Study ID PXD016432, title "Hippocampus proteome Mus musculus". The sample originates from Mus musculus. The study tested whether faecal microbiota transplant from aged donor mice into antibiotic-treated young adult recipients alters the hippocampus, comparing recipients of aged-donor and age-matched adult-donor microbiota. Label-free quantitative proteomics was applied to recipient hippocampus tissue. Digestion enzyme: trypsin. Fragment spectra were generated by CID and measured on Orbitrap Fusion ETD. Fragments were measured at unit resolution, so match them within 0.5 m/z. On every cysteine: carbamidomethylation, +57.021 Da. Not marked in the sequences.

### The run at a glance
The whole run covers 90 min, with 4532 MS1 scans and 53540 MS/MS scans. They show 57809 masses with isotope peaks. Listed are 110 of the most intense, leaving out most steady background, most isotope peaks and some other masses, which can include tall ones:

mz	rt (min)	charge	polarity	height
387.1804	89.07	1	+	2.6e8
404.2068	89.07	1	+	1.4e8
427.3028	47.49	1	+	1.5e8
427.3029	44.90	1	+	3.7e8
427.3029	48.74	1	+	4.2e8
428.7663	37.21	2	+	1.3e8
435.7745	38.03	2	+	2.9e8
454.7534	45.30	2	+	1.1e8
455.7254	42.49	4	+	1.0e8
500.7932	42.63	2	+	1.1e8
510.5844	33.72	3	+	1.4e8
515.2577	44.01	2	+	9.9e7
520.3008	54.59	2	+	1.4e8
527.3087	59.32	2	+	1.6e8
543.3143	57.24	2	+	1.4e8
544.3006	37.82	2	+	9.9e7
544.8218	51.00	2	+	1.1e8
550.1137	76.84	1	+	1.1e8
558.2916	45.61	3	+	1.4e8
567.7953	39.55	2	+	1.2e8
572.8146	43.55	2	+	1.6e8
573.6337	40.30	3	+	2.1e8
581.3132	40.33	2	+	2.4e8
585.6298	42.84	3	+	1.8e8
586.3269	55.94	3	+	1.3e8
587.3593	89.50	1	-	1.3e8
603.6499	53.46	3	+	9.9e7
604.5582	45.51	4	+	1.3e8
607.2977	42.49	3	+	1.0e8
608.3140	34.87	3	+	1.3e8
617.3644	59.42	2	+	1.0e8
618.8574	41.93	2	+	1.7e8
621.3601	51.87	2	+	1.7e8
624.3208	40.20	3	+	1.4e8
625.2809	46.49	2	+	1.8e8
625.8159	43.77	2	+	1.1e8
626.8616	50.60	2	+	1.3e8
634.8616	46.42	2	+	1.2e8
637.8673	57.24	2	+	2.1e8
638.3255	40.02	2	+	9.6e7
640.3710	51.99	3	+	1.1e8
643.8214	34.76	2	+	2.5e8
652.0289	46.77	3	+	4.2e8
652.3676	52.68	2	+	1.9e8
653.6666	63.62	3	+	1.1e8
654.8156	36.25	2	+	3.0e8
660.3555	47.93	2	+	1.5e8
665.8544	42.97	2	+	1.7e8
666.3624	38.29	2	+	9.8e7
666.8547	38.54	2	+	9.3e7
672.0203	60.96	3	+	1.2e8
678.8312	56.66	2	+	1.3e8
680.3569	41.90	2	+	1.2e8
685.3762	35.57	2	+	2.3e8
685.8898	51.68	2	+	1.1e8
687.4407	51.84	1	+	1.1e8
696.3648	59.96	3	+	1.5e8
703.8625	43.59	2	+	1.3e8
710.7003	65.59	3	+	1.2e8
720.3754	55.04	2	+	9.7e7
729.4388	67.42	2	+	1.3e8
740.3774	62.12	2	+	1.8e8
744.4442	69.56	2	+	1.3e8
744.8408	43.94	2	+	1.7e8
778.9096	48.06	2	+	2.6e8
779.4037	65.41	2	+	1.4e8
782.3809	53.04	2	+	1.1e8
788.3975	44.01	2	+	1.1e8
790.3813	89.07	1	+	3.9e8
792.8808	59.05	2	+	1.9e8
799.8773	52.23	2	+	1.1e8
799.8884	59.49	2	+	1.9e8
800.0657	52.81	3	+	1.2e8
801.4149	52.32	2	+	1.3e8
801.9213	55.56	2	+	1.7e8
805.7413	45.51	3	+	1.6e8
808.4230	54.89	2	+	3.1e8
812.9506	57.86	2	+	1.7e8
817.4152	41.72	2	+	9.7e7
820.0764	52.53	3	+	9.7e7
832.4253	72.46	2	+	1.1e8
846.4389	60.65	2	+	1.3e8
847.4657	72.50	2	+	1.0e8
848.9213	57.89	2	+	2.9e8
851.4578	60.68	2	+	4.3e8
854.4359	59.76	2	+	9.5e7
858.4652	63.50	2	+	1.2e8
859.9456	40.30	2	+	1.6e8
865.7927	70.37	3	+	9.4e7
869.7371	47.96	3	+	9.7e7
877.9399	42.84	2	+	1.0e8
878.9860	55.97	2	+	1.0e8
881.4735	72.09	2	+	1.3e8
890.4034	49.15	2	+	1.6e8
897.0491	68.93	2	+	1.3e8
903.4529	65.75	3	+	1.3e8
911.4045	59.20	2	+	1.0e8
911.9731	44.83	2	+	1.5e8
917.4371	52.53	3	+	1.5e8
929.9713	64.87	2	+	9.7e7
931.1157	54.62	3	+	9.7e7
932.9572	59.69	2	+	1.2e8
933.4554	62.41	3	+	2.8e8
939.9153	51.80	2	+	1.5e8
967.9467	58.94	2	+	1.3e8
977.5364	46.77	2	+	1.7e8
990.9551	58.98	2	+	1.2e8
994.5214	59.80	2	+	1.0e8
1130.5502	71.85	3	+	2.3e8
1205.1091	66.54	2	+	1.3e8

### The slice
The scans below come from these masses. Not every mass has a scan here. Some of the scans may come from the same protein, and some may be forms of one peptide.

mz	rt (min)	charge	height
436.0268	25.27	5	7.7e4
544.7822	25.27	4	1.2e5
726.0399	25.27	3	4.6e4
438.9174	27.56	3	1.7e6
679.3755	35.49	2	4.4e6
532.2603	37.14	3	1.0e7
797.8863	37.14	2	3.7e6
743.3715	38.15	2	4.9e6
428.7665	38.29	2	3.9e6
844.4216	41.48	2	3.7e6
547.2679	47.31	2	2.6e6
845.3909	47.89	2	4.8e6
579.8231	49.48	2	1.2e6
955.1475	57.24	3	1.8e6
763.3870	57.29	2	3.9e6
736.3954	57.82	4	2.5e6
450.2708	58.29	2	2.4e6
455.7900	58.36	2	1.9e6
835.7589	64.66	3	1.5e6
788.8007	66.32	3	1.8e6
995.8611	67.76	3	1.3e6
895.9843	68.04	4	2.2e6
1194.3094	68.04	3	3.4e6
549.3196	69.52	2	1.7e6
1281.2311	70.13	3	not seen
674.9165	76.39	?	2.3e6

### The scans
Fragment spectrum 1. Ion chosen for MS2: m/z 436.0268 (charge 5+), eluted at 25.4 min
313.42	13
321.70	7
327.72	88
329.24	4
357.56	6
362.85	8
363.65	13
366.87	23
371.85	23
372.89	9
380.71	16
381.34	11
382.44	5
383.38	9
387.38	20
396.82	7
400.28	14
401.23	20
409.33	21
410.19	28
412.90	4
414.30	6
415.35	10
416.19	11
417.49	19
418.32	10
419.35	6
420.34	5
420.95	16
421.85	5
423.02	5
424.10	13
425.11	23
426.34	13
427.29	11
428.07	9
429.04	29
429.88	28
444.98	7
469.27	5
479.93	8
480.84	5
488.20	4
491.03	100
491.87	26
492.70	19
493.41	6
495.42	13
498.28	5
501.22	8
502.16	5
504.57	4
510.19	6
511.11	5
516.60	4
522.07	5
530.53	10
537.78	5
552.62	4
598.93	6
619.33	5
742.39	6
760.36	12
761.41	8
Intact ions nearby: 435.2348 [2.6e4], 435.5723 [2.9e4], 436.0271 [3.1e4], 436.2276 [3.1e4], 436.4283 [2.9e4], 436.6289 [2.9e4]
Putative peptide: RPSQRSKYLATASTMDHAR, 0.98
Protein: Isoform 4 of Myelin basic protein (Mbp, P04370-4) (or a close relative)
Labelled peaks: y3 = 383.38; y7++ = 409.33; b7++ = 420.95; b4 = 469.27; y9++ = 495.42; y4 = 498.28

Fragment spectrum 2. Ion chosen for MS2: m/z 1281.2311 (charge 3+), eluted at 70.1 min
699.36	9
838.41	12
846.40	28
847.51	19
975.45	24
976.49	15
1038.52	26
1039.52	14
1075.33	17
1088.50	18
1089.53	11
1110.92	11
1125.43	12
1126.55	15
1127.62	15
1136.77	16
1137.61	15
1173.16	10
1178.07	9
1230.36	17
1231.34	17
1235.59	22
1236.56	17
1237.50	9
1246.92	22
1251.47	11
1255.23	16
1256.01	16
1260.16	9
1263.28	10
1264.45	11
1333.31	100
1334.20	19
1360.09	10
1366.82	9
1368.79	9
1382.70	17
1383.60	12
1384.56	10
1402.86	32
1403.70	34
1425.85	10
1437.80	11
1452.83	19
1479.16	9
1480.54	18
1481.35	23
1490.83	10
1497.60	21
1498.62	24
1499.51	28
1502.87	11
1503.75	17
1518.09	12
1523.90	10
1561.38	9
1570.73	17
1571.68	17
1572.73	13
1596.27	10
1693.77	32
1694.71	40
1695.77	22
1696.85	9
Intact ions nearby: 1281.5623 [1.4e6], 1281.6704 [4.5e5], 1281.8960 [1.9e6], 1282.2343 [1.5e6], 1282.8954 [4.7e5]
Putative peptide: DSTGKYWTVGSDSSVTSSSDTPVDFFLEFCDYNK, 0.90
Protein: Fascin (Fscn1, Q61553)
Labelled peaks: y5 = 699.36; b7 = 838.41; y6 = 846.40; y6 iso1 = 847.51; y7 = 975.45; y7 iso1 = 976.49; b9 = 1038.52; b9 iso1 = 1039.52; b21++ = 1075.33; y8 = 1088.50; y8 iso1 = 1089.53; y19++ = 1136.77; b23++ = 1173.16; y9 = 1235.59; y9 iso1 = 1236.56; b26-H2O++ = 1368.79; y10 = 1382.70; y10 iso1 = 1383.60; y25++ = 1402.86; y11 = 1497.60; b28++ = 1498.62; y27++ = 1502.87; b15 = 1570.73; b15 iso1 = 1571.68; y13 = 1693.77; y13 iso1 = 1694.71

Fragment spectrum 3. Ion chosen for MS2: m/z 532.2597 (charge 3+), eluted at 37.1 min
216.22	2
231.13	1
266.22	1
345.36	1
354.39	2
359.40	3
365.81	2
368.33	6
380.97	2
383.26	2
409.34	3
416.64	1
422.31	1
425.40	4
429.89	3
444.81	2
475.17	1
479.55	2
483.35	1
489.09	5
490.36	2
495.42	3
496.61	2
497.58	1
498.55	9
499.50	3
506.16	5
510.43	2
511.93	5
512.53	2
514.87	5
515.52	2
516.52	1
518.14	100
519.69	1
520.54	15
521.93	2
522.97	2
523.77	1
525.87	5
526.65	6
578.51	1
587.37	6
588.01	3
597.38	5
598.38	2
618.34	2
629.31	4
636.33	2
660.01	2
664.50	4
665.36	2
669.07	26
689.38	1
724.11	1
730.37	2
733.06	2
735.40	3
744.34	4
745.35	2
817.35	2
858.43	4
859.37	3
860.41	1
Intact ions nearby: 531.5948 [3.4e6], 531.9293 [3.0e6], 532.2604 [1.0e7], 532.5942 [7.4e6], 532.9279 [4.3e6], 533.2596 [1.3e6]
Relative to scan 1, this peptide measures about 581.34 Da lighter. Shared peaks include that scan's y4, y7++ and y9++.
Putative peptide: [Carbamyl]-SKYLATASTMDHAR, 0.85
Protein: Isoform 4 of Myelin basic protein (Mbp, P04370-4) (or a close relative)
Labelled peaks: y7++ = 409.34; y9++ = 495.42; y4 = 498.55; y4 iso1 = 499.50; b4-NH3 = 518.14; y11++ = 587.37; y5 = 629.31; y12++ = 669.07; y6 = 730.37; y7 = 817.35

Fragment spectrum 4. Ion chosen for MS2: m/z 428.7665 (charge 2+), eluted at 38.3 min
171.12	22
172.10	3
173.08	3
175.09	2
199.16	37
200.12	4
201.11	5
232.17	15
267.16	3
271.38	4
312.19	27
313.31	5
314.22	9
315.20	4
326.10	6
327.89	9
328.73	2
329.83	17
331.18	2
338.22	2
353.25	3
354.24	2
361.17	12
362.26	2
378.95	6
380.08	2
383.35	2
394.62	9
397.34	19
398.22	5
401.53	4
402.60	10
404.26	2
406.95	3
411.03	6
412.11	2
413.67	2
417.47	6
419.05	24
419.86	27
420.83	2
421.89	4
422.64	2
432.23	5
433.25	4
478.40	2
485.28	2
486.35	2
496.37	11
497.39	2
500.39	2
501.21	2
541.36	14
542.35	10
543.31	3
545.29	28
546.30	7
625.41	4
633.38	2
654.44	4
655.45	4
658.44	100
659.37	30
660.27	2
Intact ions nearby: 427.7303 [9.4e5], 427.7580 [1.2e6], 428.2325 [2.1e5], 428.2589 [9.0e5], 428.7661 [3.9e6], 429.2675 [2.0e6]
Putative peptide: VVLLAEGR, 0.99
Protein: S-adenosylhomocysteine hydrolase-like protein 1 (Ahcyl1, Q80SW1) (or a close relative)
Labelled peaks: a2 = 171.12; y1 = 175.09; b2 = 199.16; y2 = 232.17; b3 = 312.19; y6++ = 329.83; y3 = 361.17; y3 iso1 = 362.26; a4 = 397.34; prec-H2O++ = 419.86; y4 = 432.23; b5-H2O = 478.40; b5 = 496.37; b5 iso1 = 497.39; y5 = 545.29; y5 iso1 = 546.30; b6 = 625.41; a7 = 654.44; y6 = 658.44; y6 iso1 = 659.37

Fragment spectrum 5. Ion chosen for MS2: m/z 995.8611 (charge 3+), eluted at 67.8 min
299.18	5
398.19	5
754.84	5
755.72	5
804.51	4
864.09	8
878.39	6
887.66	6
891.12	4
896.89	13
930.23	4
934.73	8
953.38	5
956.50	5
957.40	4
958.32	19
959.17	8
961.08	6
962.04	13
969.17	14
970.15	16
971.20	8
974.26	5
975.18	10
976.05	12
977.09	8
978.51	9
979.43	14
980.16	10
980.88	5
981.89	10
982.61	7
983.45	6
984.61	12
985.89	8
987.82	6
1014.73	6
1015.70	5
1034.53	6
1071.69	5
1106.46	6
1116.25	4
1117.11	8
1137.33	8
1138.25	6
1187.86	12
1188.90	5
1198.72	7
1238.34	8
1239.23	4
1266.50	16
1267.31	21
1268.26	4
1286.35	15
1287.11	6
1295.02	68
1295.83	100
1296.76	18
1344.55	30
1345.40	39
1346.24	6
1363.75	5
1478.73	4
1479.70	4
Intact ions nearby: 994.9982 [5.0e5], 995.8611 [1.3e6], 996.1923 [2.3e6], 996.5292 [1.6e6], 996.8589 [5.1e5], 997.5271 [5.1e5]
Putative peptide: [Carbamyl]-AALVGGTTMIIGHVLPDKETSLVEAYEK, 0.35
Protein: Dihydropyrimidinase-related protein 5 (Dpysl5, Q9EQF6), if the peptide is right
Labelled peaks: b3 = 299.18; b4 = 398.19; y13++ = 754.84; y25+++ = 896.89; y17++ or b10 = 958.32; b19++ = 974.26; y18++ = 1014.73; b11 = 1071.69; y23++ = 1266.50; y24++ = 1295.02; y25++ = 1344.55

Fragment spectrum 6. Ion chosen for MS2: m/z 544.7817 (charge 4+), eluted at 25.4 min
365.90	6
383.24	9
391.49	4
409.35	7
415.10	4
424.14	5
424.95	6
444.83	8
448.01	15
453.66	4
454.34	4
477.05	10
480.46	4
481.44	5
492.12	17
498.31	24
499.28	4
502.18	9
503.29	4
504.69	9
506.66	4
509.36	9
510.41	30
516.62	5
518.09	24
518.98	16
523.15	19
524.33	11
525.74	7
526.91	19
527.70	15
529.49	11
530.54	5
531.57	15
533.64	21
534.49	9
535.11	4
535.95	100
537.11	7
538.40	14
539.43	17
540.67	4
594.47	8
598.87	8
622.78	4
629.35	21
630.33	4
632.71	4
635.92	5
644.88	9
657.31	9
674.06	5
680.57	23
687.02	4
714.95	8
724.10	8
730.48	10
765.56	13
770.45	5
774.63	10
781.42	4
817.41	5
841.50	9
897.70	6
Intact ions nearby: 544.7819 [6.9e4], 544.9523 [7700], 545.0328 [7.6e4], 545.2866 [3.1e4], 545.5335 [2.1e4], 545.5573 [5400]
Compared with scan 3, this peptide measures about 581.34 Da heavier. Shared peaks include scan 3's y4, y5, y6 and y7.
Putative peptide: RPSQRSKYLATASTMDHAR, 0.99
Protein: Isoform 4 of Myelin basic protein (Mbp, P04370-4) (or a close relative)
Labelled peaks: y3 = 383.24; y8++ = 444.83; y4 = 498.31; y4 iso1 = 499.28; b10++ = 594.47; y5 = 629.35; y5 iso1 = 630.33; b11++ = 644.88; b12++ = 680.57; y6 = 730.48; b14++ = 774.63; y7 = 817.41; b16++ = 897.70

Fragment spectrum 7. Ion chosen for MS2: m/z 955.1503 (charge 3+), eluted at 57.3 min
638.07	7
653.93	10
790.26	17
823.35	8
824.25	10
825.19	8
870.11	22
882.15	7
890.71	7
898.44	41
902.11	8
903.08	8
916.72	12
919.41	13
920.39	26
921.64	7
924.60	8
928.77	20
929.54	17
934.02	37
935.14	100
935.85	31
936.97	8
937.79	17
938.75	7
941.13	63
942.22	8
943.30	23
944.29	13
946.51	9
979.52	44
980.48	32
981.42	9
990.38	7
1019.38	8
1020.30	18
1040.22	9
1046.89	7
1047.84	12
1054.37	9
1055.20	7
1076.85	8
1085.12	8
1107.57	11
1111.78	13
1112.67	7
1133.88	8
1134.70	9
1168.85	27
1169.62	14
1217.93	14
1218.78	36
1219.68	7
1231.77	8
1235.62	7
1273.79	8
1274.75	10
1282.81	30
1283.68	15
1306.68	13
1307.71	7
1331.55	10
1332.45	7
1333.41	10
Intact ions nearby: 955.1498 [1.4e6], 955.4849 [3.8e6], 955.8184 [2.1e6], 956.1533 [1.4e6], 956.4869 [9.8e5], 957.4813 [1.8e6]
Putative peptide: [Carbamyl]-QKEVNENFAIDLIAQQPVNEVEHR, 0.80
Protein: NADH dehydrogenase [ubiquinone] iron-sulfur protein 6, mitochondrial (Ndufs6, P52503), if the peptide is right
Labelled peaks: y11++ = 653.93; b15-H2O++ = 870.11; y23+++ = 898.44; y16++ = 916.72; b16-H2O++ = 934.02; b16++ = 943.30; y8 = 979.52; y8 iso1 = 980.48; y17++ = 990.38; y9 = 1107.57; y19++ = 1111.78; y20++ = 1168.85; y10 = 1235.62; y22++ = 1282.81; y11 = 1306.68; y11 iso1 = 1307.71; b11 = 1331.55; b11 iso1 = 1332.45

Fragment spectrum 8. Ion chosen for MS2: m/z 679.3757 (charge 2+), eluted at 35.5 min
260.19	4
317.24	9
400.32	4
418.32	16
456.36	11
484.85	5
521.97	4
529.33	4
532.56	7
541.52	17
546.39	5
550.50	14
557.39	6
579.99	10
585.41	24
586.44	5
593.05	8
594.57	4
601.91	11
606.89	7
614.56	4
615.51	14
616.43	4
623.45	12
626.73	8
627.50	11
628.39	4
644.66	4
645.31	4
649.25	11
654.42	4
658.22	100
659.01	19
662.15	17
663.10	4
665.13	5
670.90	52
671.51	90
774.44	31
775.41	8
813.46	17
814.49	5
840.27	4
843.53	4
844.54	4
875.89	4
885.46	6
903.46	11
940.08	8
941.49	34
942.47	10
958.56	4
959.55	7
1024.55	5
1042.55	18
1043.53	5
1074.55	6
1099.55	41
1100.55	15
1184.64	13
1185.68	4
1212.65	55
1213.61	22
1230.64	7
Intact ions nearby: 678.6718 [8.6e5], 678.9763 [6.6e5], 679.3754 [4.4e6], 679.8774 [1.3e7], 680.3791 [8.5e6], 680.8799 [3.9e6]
Putative peptide: [Carbamyl]-LKDDEVAQLRK, 0.80
Protein: L-lactate dehydrogenase B chain (Ldhb, P16125), if the peptide is right
Labelled peaks: b3 = 400.32; y5 = 615.51; y5 iso1 = 616.43; y7 = 843.53; y8-NH3 = 941.49; y8 = 958.56; y10-NH3 = 1184.64; y10-NH3 iso1 = 1185.68

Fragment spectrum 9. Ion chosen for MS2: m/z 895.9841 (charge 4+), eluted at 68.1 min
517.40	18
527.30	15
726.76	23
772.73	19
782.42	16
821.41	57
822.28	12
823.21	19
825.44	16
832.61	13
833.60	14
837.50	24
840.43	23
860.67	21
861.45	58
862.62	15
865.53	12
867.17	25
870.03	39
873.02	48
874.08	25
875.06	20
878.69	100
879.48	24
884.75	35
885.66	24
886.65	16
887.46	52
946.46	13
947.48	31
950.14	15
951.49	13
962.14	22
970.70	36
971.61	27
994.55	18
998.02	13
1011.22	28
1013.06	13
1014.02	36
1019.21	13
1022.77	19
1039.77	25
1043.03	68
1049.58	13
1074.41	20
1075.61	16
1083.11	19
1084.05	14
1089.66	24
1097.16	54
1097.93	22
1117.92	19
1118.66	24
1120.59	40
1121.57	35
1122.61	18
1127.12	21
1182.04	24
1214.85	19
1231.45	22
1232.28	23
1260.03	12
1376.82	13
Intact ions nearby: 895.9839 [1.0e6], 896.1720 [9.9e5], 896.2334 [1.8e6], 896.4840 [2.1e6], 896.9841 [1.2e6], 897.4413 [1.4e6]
Putative peptide: LIASVADDEAAVPNNKITVVGVGQVGMACAISILGK, 0.90
Protein: L-lactate dehydrogenase B chain (Ldhb, P16125)
Labelled peaks: y5 = 517.40; y8 = 861.45; y8 iso1 = 862.62; b20++ = 1011.22; b21++ = 1039.77; b23++ = 1117.92; y11 = 1120.59; y11 iso1 = 1121.57; b25++ = 1231.45; b26++ = 1260.03

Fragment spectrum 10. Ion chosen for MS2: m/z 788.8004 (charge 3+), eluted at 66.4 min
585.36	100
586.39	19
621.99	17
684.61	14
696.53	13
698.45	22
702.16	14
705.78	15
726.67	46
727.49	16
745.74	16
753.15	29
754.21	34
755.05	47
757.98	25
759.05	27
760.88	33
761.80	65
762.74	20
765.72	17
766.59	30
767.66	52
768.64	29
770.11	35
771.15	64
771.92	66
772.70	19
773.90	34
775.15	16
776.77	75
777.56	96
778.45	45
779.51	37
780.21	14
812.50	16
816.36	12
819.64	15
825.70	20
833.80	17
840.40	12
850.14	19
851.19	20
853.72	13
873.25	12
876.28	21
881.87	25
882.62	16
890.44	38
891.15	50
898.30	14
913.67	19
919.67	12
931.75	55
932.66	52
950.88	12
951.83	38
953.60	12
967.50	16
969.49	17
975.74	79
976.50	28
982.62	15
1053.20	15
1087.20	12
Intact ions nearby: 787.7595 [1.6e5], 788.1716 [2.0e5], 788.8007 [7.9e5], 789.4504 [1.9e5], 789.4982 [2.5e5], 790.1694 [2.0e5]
Putative peptide: ILKLEVLTNLANETNIPTVLR, 0.90
Protein: AP-3 complex subunit beta-2 (Ap3b2, Q9JME5)
Labelled peaks: y5 = 585.36; y5 iso1 = 586.39; b6 = 696.53; y6 = 698.45; b13++ = 726.67; b14++ = 776.77; y7 = 812.50; b16++ = 890.44; y8 = 913.67

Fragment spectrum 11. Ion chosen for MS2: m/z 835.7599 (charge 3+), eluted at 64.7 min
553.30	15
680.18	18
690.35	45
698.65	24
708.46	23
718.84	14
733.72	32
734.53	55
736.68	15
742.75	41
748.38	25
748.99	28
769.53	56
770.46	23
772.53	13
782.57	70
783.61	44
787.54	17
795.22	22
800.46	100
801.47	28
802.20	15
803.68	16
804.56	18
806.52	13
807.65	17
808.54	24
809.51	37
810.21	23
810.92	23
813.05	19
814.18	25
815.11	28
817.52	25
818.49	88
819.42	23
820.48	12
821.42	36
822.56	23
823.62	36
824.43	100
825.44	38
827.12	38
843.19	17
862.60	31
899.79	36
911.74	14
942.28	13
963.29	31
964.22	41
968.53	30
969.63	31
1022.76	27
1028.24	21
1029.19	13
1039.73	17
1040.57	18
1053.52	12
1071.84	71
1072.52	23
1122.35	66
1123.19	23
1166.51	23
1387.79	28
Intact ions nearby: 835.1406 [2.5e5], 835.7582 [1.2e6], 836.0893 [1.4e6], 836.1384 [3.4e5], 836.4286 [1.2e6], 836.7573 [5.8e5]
Putative peptide: [Carbamyl]-QIEGHTICALGDGAAWPVQGLIR, 0.35
Protein: NADH dehydrogenase [ubiquinone] flavoprotein 1, mitochondrial (Ndufv1, Q91YT0), if the peptide is right
Labelled peaks: b13++ = 698.65; b14++ = 733.72; b15++ = 769.53; y7 = 782.57; y7 iso1 = 783.61; b16++ = 862.60; y8 = 968.53; y9 = 1039.73; b9 = 1053.52; b10 = 1166.51

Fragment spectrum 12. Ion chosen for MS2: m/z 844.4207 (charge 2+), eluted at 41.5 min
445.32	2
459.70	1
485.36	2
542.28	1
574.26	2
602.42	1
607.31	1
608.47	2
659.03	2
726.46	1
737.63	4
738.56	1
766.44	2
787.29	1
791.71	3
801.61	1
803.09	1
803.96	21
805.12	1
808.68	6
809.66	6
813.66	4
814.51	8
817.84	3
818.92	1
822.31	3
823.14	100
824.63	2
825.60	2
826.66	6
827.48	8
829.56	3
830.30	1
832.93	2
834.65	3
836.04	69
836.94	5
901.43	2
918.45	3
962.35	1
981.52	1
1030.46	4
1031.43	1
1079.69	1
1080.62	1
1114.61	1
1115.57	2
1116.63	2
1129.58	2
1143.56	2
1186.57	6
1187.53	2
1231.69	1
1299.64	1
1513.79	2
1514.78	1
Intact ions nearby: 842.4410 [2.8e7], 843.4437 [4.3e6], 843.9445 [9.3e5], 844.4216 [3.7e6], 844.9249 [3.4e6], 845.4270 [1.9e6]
Putative peptide: [Carbamyl]-LSQIGVENTEENRR, 0.90
Protein: Fructose-bisphosphate aldolase C (Aldoc, P05063)
Labelled peaks: y4 = 574.26; y13++ = 766.44; y6 = 803.96; y6 iso1 = 805.12; y7 = 918.45; y8-NH3 = 1030.46; y8-NH3 iso1 = 1031.43; y10-NH3 = 1186.57; y10-NH3 iso1 = 1187.53

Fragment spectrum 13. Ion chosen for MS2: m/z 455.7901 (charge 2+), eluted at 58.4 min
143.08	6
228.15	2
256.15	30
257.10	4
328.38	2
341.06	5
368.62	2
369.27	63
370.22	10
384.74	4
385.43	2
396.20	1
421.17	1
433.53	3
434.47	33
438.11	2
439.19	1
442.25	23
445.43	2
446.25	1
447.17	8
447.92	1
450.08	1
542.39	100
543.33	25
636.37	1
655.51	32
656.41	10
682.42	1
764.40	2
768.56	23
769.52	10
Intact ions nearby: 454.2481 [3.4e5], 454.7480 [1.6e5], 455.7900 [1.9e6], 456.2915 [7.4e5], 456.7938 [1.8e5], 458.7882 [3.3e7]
Putative peptide: [Carbamyl]-VLLPGLQK, 0.90
Protein: Fumarate hydratase, mitochondrial (Fh, P97807)
Labelled peaks: b1 = 143.08; b2 = 256.15; b3 = 369.27; b3 iso1 = 370.22; y7++ = 384.74; y4 = 445.43; y5 = 542.39; y5 iso1 = 543.33; y6 = 655.51; y6 iso1 = 656.41; y7 = 768.56; y7 iso1 = 769.52

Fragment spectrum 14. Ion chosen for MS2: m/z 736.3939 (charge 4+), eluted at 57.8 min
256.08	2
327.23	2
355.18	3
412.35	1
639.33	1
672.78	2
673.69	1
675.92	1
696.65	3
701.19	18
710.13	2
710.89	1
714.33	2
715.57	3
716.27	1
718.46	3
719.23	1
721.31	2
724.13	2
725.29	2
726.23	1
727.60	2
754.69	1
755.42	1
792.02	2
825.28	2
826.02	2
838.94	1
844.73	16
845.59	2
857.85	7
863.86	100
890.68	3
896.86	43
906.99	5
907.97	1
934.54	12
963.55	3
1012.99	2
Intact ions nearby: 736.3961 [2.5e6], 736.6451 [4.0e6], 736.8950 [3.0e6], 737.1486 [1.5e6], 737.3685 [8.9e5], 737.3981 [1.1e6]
Putative peptide: AALVGGTTMIIGHVLPDKETSLVEAYEK, 0.90
Protein: Dihydropyrimidinase-related protein 5 (Dpysl5, Q9EQF6)
Labelled peaks: b3 = 256.08; b4 = 355.18; y23+++ = 844.73; y24+++ = 863.86; y25+++ = 896.86; y26+++ = 934.54

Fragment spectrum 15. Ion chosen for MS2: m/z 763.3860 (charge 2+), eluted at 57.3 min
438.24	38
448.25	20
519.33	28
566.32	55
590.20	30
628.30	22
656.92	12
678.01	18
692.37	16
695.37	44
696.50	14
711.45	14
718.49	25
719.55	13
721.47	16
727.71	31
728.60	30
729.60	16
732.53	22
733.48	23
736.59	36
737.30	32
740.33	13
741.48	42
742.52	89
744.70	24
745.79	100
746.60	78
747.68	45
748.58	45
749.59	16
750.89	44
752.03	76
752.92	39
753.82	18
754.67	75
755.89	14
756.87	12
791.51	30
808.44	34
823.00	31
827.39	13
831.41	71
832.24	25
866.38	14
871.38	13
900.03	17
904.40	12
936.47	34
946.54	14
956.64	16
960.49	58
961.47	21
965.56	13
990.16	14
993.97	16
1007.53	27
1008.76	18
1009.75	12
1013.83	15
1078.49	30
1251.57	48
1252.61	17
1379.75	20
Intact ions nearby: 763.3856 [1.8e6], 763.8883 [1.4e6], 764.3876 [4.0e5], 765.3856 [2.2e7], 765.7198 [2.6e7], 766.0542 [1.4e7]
Putative peptide: [Carbamyl]-VAAYAAQLEQYQK, 0.90
Protein: Beta-soluble NSF attachment protein (Napb, P28663)
Labelled peaks: y3 = 438.24; b4 = 448.25; b5 = 519.33; y4 = 566.32; b6 = 590.20; y11++ = 656.92; y12++ = 692.37; y5 = 695.37; y5 iso1 = 696.50; b7 = 718.49; b7 iso1 = 719.55; prec-H2O++ = 754.67; y6 = 808.44; b8 = 831.41; b8 iso1 = 832.24; y7 = 936.47; b9 = 960.49; b9 iso1 = 961.47; y8 = 1007.53; y9 = 1078.49; b11 = 1251.57; b11 iso1 = 1252.61; b12 = 1379.75

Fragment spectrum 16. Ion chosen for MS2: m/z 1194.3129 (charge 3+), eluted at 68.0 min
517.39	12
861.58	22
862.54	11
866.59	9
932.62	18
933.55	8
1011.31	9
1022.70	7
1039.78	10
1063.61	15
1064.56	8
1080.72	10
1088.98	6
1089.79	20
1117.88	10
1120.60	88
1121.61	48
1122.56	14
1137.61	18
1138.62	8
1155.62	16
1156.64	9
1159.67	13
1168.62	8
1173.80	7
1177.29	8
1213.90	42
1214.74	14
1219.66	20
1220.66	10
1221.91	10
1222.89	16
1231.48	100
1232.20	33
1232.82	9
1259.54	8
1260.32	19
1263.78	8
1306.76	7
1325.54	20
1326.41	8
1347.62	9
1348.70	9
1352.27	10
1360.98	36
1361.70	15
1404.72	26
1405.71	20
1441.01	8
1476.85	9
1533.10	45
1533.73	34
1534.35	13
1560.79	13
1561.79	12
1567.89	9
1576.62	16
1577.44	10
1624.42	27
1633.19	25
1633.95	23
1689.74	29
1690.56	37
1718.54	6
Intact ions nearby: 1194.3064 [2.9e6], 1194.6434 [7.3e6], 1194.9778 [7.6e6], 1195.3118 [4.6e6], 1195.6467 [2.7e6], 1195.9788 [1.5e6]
The same neutral mass as scan 9, at another charge and at about the same time. Recurring here: that scan's b20++, b21++, b23++, b25++, y5 and y11.
Putative peptide: LIASVADDEAAVPNNKITVVGVGQVGMACAISILGK, 0.90
Protein: L-lactate dehydrogenase B chain (Ldhb, P16125)
Labelled peaks: y5 = 517.39; y8 or b17++ = 861.58; y9 = 932.62; y9 iso1 = 933.55; b20++ = 1011.31; b21++ = 1039.78; y10 = 1063.61; y10 iso1 = 1064.56; b22++ = 1088.98; b23++ = 1117.88; y11 = 1120.60; y11 iso1 = 1121.61; b12-H2O = 1137.61; b12-H2O iso1 = 1138.62; b12 = 1155.62; b12 iso1 = 1156.64; y24++ = 1213.90; y12 = 1219.66; y12 iso1 = 1220.66; b25++ = 1231.48; b27++ or y27-H2O++ = 1325.54; y13 = 1347.62; b28++ = 1360.98; y14 = 1404.72; y14 iso1 = 1405.71; b29++ = 1441.01; b31++ = 1533.10; y16 = 1560.79; y16 iso1 = 1561.79; b32++ = 1576.62; b34++ = 1689.74

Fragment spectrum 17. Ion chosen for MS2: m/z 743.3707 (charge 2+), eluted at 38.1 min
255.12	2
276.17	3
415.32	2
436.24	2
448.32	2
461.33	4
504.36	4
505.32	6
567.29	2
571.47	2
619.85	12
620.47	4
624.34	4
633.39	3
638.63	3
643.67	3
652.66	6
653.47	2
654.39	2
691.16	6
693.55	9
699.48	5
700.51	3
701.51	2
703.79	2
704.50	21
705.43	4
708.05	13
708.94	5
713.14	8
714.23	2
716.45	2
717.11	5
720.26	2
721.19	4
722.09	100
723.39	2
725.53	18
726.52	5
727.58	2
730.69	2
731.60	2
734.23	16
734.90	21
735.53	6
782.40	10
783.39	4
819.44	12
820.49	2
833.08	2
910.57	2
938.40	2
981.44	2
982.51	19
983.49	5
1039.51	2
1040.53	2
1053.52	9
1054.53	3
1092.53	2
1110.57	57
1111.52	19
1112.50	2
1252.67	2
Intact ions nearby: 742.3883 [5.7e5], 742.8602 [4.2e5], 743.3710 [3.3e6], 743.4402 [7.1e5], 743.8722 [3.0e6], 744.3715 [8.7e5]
Putative peptide: [Carbamyl]-GFKGAYDAQGTLSK, 0.85
Protein: Isoform 4 of Myelin basic protein (Mbp, P04370-4) (or a close relative)
Labelled peaks: y4 = 448.32; b5 = 504.36; y5 = 505.32; y12++ = 619.85; y6 = 633.39; y13++ = 693.55; y7 = 704.50; y7 iso1 = 705.43; prec-H2O++ = 734.23; b7 = 782.40; b7 iso1 = 783.39; y8 = 819.44; y8 iso1 = 820.49; b9 = 981.44; y9 = 982.51; y9 iso1 = 983.49; y10 = 1053.52; y10 iso1 = 1054.53; y11-H2O = 1092.53; y11 = 1110.57; y11 iso1 = 1111.52

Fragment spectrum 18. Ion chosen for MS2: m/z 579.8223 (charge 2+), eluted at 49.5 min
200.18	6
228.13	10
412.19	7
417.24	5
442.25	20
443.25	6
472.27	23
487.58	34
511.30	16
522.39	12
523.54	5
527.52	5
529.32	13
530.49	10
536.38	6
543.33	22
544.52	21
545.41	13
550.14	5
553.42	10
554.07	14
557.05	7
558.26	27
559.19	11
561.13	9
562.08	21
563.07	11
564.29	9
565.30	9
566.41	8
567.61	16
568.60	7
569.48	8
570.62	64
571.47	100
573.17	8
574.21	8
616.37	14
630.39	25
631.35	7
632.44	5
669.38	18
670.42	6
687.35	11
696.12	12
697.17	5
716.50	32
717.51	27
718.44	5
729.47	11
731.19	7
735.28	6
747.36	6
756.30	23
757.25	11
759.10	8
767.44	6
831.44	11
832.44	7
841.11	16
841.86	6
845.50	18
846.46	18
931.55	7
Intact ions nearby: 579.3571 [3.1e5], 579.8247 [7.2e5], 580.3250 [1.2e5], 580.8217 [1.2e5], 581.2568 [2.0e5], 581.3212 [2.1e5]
Putative peptide: [Carbamyl]-LATTVSAPDLK, 0.80
Protein: Microtubule-associated protein 4 (Map4, P27546), if the peptide is right
Labelled peaks: a2 = 200.18; b2 = 228.13; b4-H2O = 412.19; y4 = 472.27; b5-H2O = 511.30; b5 = 529.32; y5 = 543.33; prec-H2O++ = 570.62; b6 = 616.37; y6 = 630.39; y6 iso1 = 631.35; b7-H2O = 669.38; b7-H2O iso1 = 670.42; b7 = 687.35; y7 = 729.47; b8-NH3 = 767.44; y9 = 931.55

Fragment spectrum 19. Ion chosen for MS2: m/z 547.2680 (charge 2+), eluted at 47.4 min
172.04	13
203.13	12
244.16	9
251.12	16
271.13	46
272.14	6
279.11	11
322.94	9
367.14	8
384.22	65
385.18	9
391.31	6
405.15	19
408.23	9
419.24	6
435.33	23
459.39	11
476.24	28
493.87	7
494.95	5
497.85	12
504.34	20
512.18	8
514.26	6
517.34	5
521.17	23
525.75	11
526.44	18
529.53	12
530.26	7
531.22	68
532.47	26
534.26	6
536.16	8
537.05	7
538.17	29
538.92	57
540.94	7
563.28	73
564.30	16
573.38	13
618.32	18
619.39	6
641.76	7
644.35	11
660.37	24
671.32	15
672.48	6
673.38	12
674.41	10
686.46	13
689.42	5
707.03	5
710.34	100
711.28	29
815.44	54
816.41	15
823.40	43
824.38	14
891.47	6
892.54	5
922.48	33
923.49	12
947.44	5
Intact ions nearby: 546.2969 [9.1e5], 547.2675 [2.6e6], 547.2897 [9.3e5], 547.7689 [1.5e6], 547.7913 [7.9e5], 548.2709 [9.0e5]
Putative peptide: [Carbamyl]-QVLFSADDR, 0.90
Protein: Fructose-bisphosphate aldolase C (Aldoc, P05063)
Labelled peaks: b1 = 172.04; b2 = 271.13; b3-NH3 = 367.14; b3 = 384.22; b3 iso1 = 385.18; y3 = 405.15; y4 = 476.24; b4-NH3 = 514.26; b4 = 531.22; prec-H2O++ = 538.17; y5 = 563.28; y5 iso1 = 564.30; b5 = 618.32; b5 iso1 = 619.39; b6-H2O = 671.32; b6 = 689.42; y6 = 710.34; y6 iso1 = 711.28; y7 = 823.40; y7 iso1 = 824.38; a8 = 891.47; y8 = 922.48; y8 iso1 = 923.49

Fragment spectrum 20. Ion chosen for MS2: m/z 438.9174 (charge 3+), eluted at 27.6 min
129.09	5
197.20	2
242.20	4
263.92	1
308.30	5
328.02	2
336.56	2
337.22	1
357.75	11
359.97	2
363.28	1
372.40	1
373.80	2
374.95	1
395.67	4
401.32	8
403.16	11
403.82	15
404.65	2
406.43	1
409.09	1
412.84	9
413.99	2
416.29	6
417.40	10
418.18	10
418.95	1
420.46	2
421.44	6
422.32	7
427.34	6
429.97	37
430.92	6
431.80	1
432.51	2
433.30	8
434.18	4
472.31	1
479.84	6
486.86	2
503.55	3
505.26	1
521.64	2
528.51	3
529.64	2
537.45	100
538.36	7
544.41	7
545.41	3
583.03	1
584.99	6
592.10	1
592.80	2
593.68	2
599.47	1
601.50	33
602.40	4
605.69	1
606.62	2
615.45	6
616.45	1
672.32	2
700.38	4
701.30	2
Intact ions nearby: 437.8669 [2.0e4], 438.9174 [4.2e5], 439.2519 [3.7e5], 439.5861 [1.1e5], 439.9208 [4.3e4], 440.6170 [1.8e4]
Putative peptide: LKDDEVAQLRK, 0.99
Protein: L-lactate dehydrogenase B chain (Ldhb, P16125)
Labelled peaks: y1-H2O = 129.09; b2 = 242.20; y5++ = 308.30; y6++ = 357.75; y10+++ = 401.32; y3 = 416.29; y7++ = 422.32; y8++ = 479.84; y9++ = 537.45; y4 = 544.41; y4 iso1 = 545.41; b10++ = 584.99; y10++ = 601.50; y5 = 615.45; y5 iso1 = 616.45; b6 = 700.38; b6 iso1 = 701.30

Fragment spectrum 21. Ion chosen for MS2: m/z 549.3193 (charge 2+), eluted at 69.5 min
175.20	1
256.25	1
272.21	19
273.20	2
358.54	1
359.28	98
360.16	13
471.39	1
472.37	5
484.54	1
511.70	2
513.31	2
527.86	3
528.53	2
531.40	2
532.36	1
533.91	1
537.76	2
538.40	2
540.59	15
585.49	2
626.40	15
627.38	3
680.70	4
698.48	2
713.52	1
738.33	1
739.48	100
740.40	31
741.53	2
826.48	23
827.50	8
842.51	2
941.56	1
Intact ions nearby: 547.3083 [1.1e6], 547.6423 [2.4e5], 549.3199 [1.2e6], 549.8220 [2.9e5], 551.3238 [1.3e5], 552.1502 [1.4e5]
Putative peptide: no peptide assigned

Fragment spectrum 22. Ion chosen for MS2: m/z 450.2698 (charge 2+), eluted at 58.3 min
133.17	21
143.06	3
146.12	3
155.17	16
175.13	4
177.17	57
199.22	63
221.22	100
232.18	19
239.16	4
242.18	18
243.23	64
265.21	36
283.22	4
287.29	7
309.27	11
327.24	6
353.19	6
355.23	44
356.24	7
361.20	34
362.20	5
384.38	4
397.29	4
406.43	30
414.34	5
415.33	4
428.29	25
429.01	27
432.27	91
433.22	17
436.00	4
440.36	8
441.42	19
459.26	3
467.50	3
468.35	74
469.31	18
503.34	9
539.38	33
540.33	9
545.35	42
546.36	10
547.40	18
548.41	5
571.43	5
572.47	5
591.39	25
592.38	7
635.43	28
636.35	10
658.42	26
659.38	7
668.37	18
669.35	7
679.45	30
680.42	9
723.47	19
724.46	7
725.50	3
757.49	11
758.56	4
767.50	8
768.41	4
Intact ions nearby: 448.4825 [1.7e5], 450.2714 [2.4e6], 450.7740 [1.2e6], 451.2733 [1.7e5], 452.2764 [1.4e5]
Against scan 4, this peptide measures about 43.01 Da heavier. The peaks in common include scan 4's y1, y2, y3, y4, y5 and y6. Shifted by that mass: that scan's b2 to 242.18, b3 to 355.23, b5 to 539.38, b6 to 668.37.
Putative peptide: [Carbamyl]-VVLLAEGR, 0.90
Protein: S-adenosylhomocysteine hydrolase-like protein 1 (Ahcyl1, Q80SW1) (or a close relative)
Labelled peaks: b1 = 143.06; y1 = 175.13; y2 = 232.18; b2 = 242.18; a3 = 327.24; b3 = 355.23; b3 iso1 = 356.24; y3 = 361.20; y3 iso1 = 362.20; y4 = 432.27; y4 iso1 = 433.22; a4 = 440.36; prec-H2O++ = 441.42; b4 = 468.35; b4 iso1 = 469.31; b5 = 539.38; b5 iso1 = 540.33; y5 = 545.35; y5 iso1 = 546.36; y6 = 658.42; y6 iso1 = 659.38; b6 = 668.37; b6 iso1 = 669.35; y7 = 757.49; y7 iso1 = 758.56

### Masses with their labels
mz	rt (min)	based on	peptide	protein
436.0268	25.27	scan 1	RPSQRSKYLATASTMDHAR	Mbp (or a close relative)
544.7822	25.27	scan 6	RPSQRSKYLATASTMDHAR	Mbp (or a close relative)
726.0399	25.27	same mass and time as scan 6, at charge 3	RPSQRSKYLATASTMDHAR	Mbp (or a close relative)
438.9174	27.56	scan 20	LKDDEVAQLRK	Ldhb
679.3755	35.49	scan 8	[Carbamyl]-LKDDEVAQLRK (uncertain)	Ldhb, if the peptide is right
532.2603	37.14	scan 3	[Carbamyl]-SKYLATASTMDHAR	Mbp (or a close relative)
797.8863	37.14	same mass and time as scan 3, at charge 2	[Carbamyl]-SKYLATASTMDHAR	Mbp (or a close relative)
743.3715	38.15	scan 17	[Carbamyl]-GFKGAYDAQGTLSK	Mbp (or a close relative)
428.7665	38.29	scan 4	VVLLAEGR	Ahcyl1 (or a close relative)
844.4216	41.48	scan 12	[Carbamyl]-LSQIGVENTEENRR	Aldoc
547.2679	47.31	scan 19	[Carbamyl]-QVLFSADDR	Aldoc
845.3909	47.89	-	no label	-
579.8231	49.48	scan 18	[Carbamyl]-LATTVSAPDLK (uncertain)	Map4, if the peptide is right
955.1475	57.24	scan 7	[Carbamyl]-QKEVNENFAIDLIAQQPVNEVEHR (uncertain)	Ndufs6, if the peptide is right
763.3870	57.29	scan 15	[Carbamyl]-VAAYAAQLEQYQK	Napb
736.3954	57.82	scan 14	AALVGGTTMIIGHVLPDKETSLVEAYEK	Dpysl5
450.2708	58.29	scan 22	[Carbamyl]-VVLLAEGR	Ahcyl1 (or a close relative)
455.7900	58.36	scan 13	[Carbamyl]-VLLPGLQK	Fh
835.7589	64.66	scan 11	[Carbamyl]-QIEGHTICALGDGAAWPVQGLIR (only a guess)	Ndufv1, if the peptide is right
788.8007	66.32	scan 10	ILKLEVLTNLANETNIPTVLR	Ap3b2
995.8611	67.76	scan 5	[Carbamyl]-AALVGGTTMIIGHVLPDKETSLVEAYEK (only a guess)	Dpysl5, if the peptide is right
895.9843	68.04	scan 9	LIASVADDEAAVPNNKITVVGVGQVGMACAISILGK	Ldhb
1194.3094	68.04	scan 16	LIASVADDEAAVPNNKITVVGVGQVGMACAISILGK	Ldhb
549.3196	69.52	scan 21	no label	-
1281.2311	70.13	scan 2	DSTGKYWTVGSDSSVTSSSDTPVDFFLEFCDYNK	Fscn1
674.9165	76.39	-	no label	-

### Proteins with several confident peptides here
- Scans 1, 3, 6 and 17: 3 peptides of Isoform 4 of Myelin basic protein (Mbp, P04370-4). These scans cover residues 6-24 and 164-177 of its 195 residues. Each could also come from a close relative.
- Scans 9, 16 and 20: 2 peptides of L-lactate dehydrogenase B chain (Ldhb, P16125). These scans cover residues 8-43 and 309-319 of its 334 residues. Scan 8 may belong here too.
- Scans 12 and 19: 2 peptides of Fructose-bisphosphate aldolase C (Aldoc, P05063). These scans cover residues 44-57 and 61-69 of its 363 residues.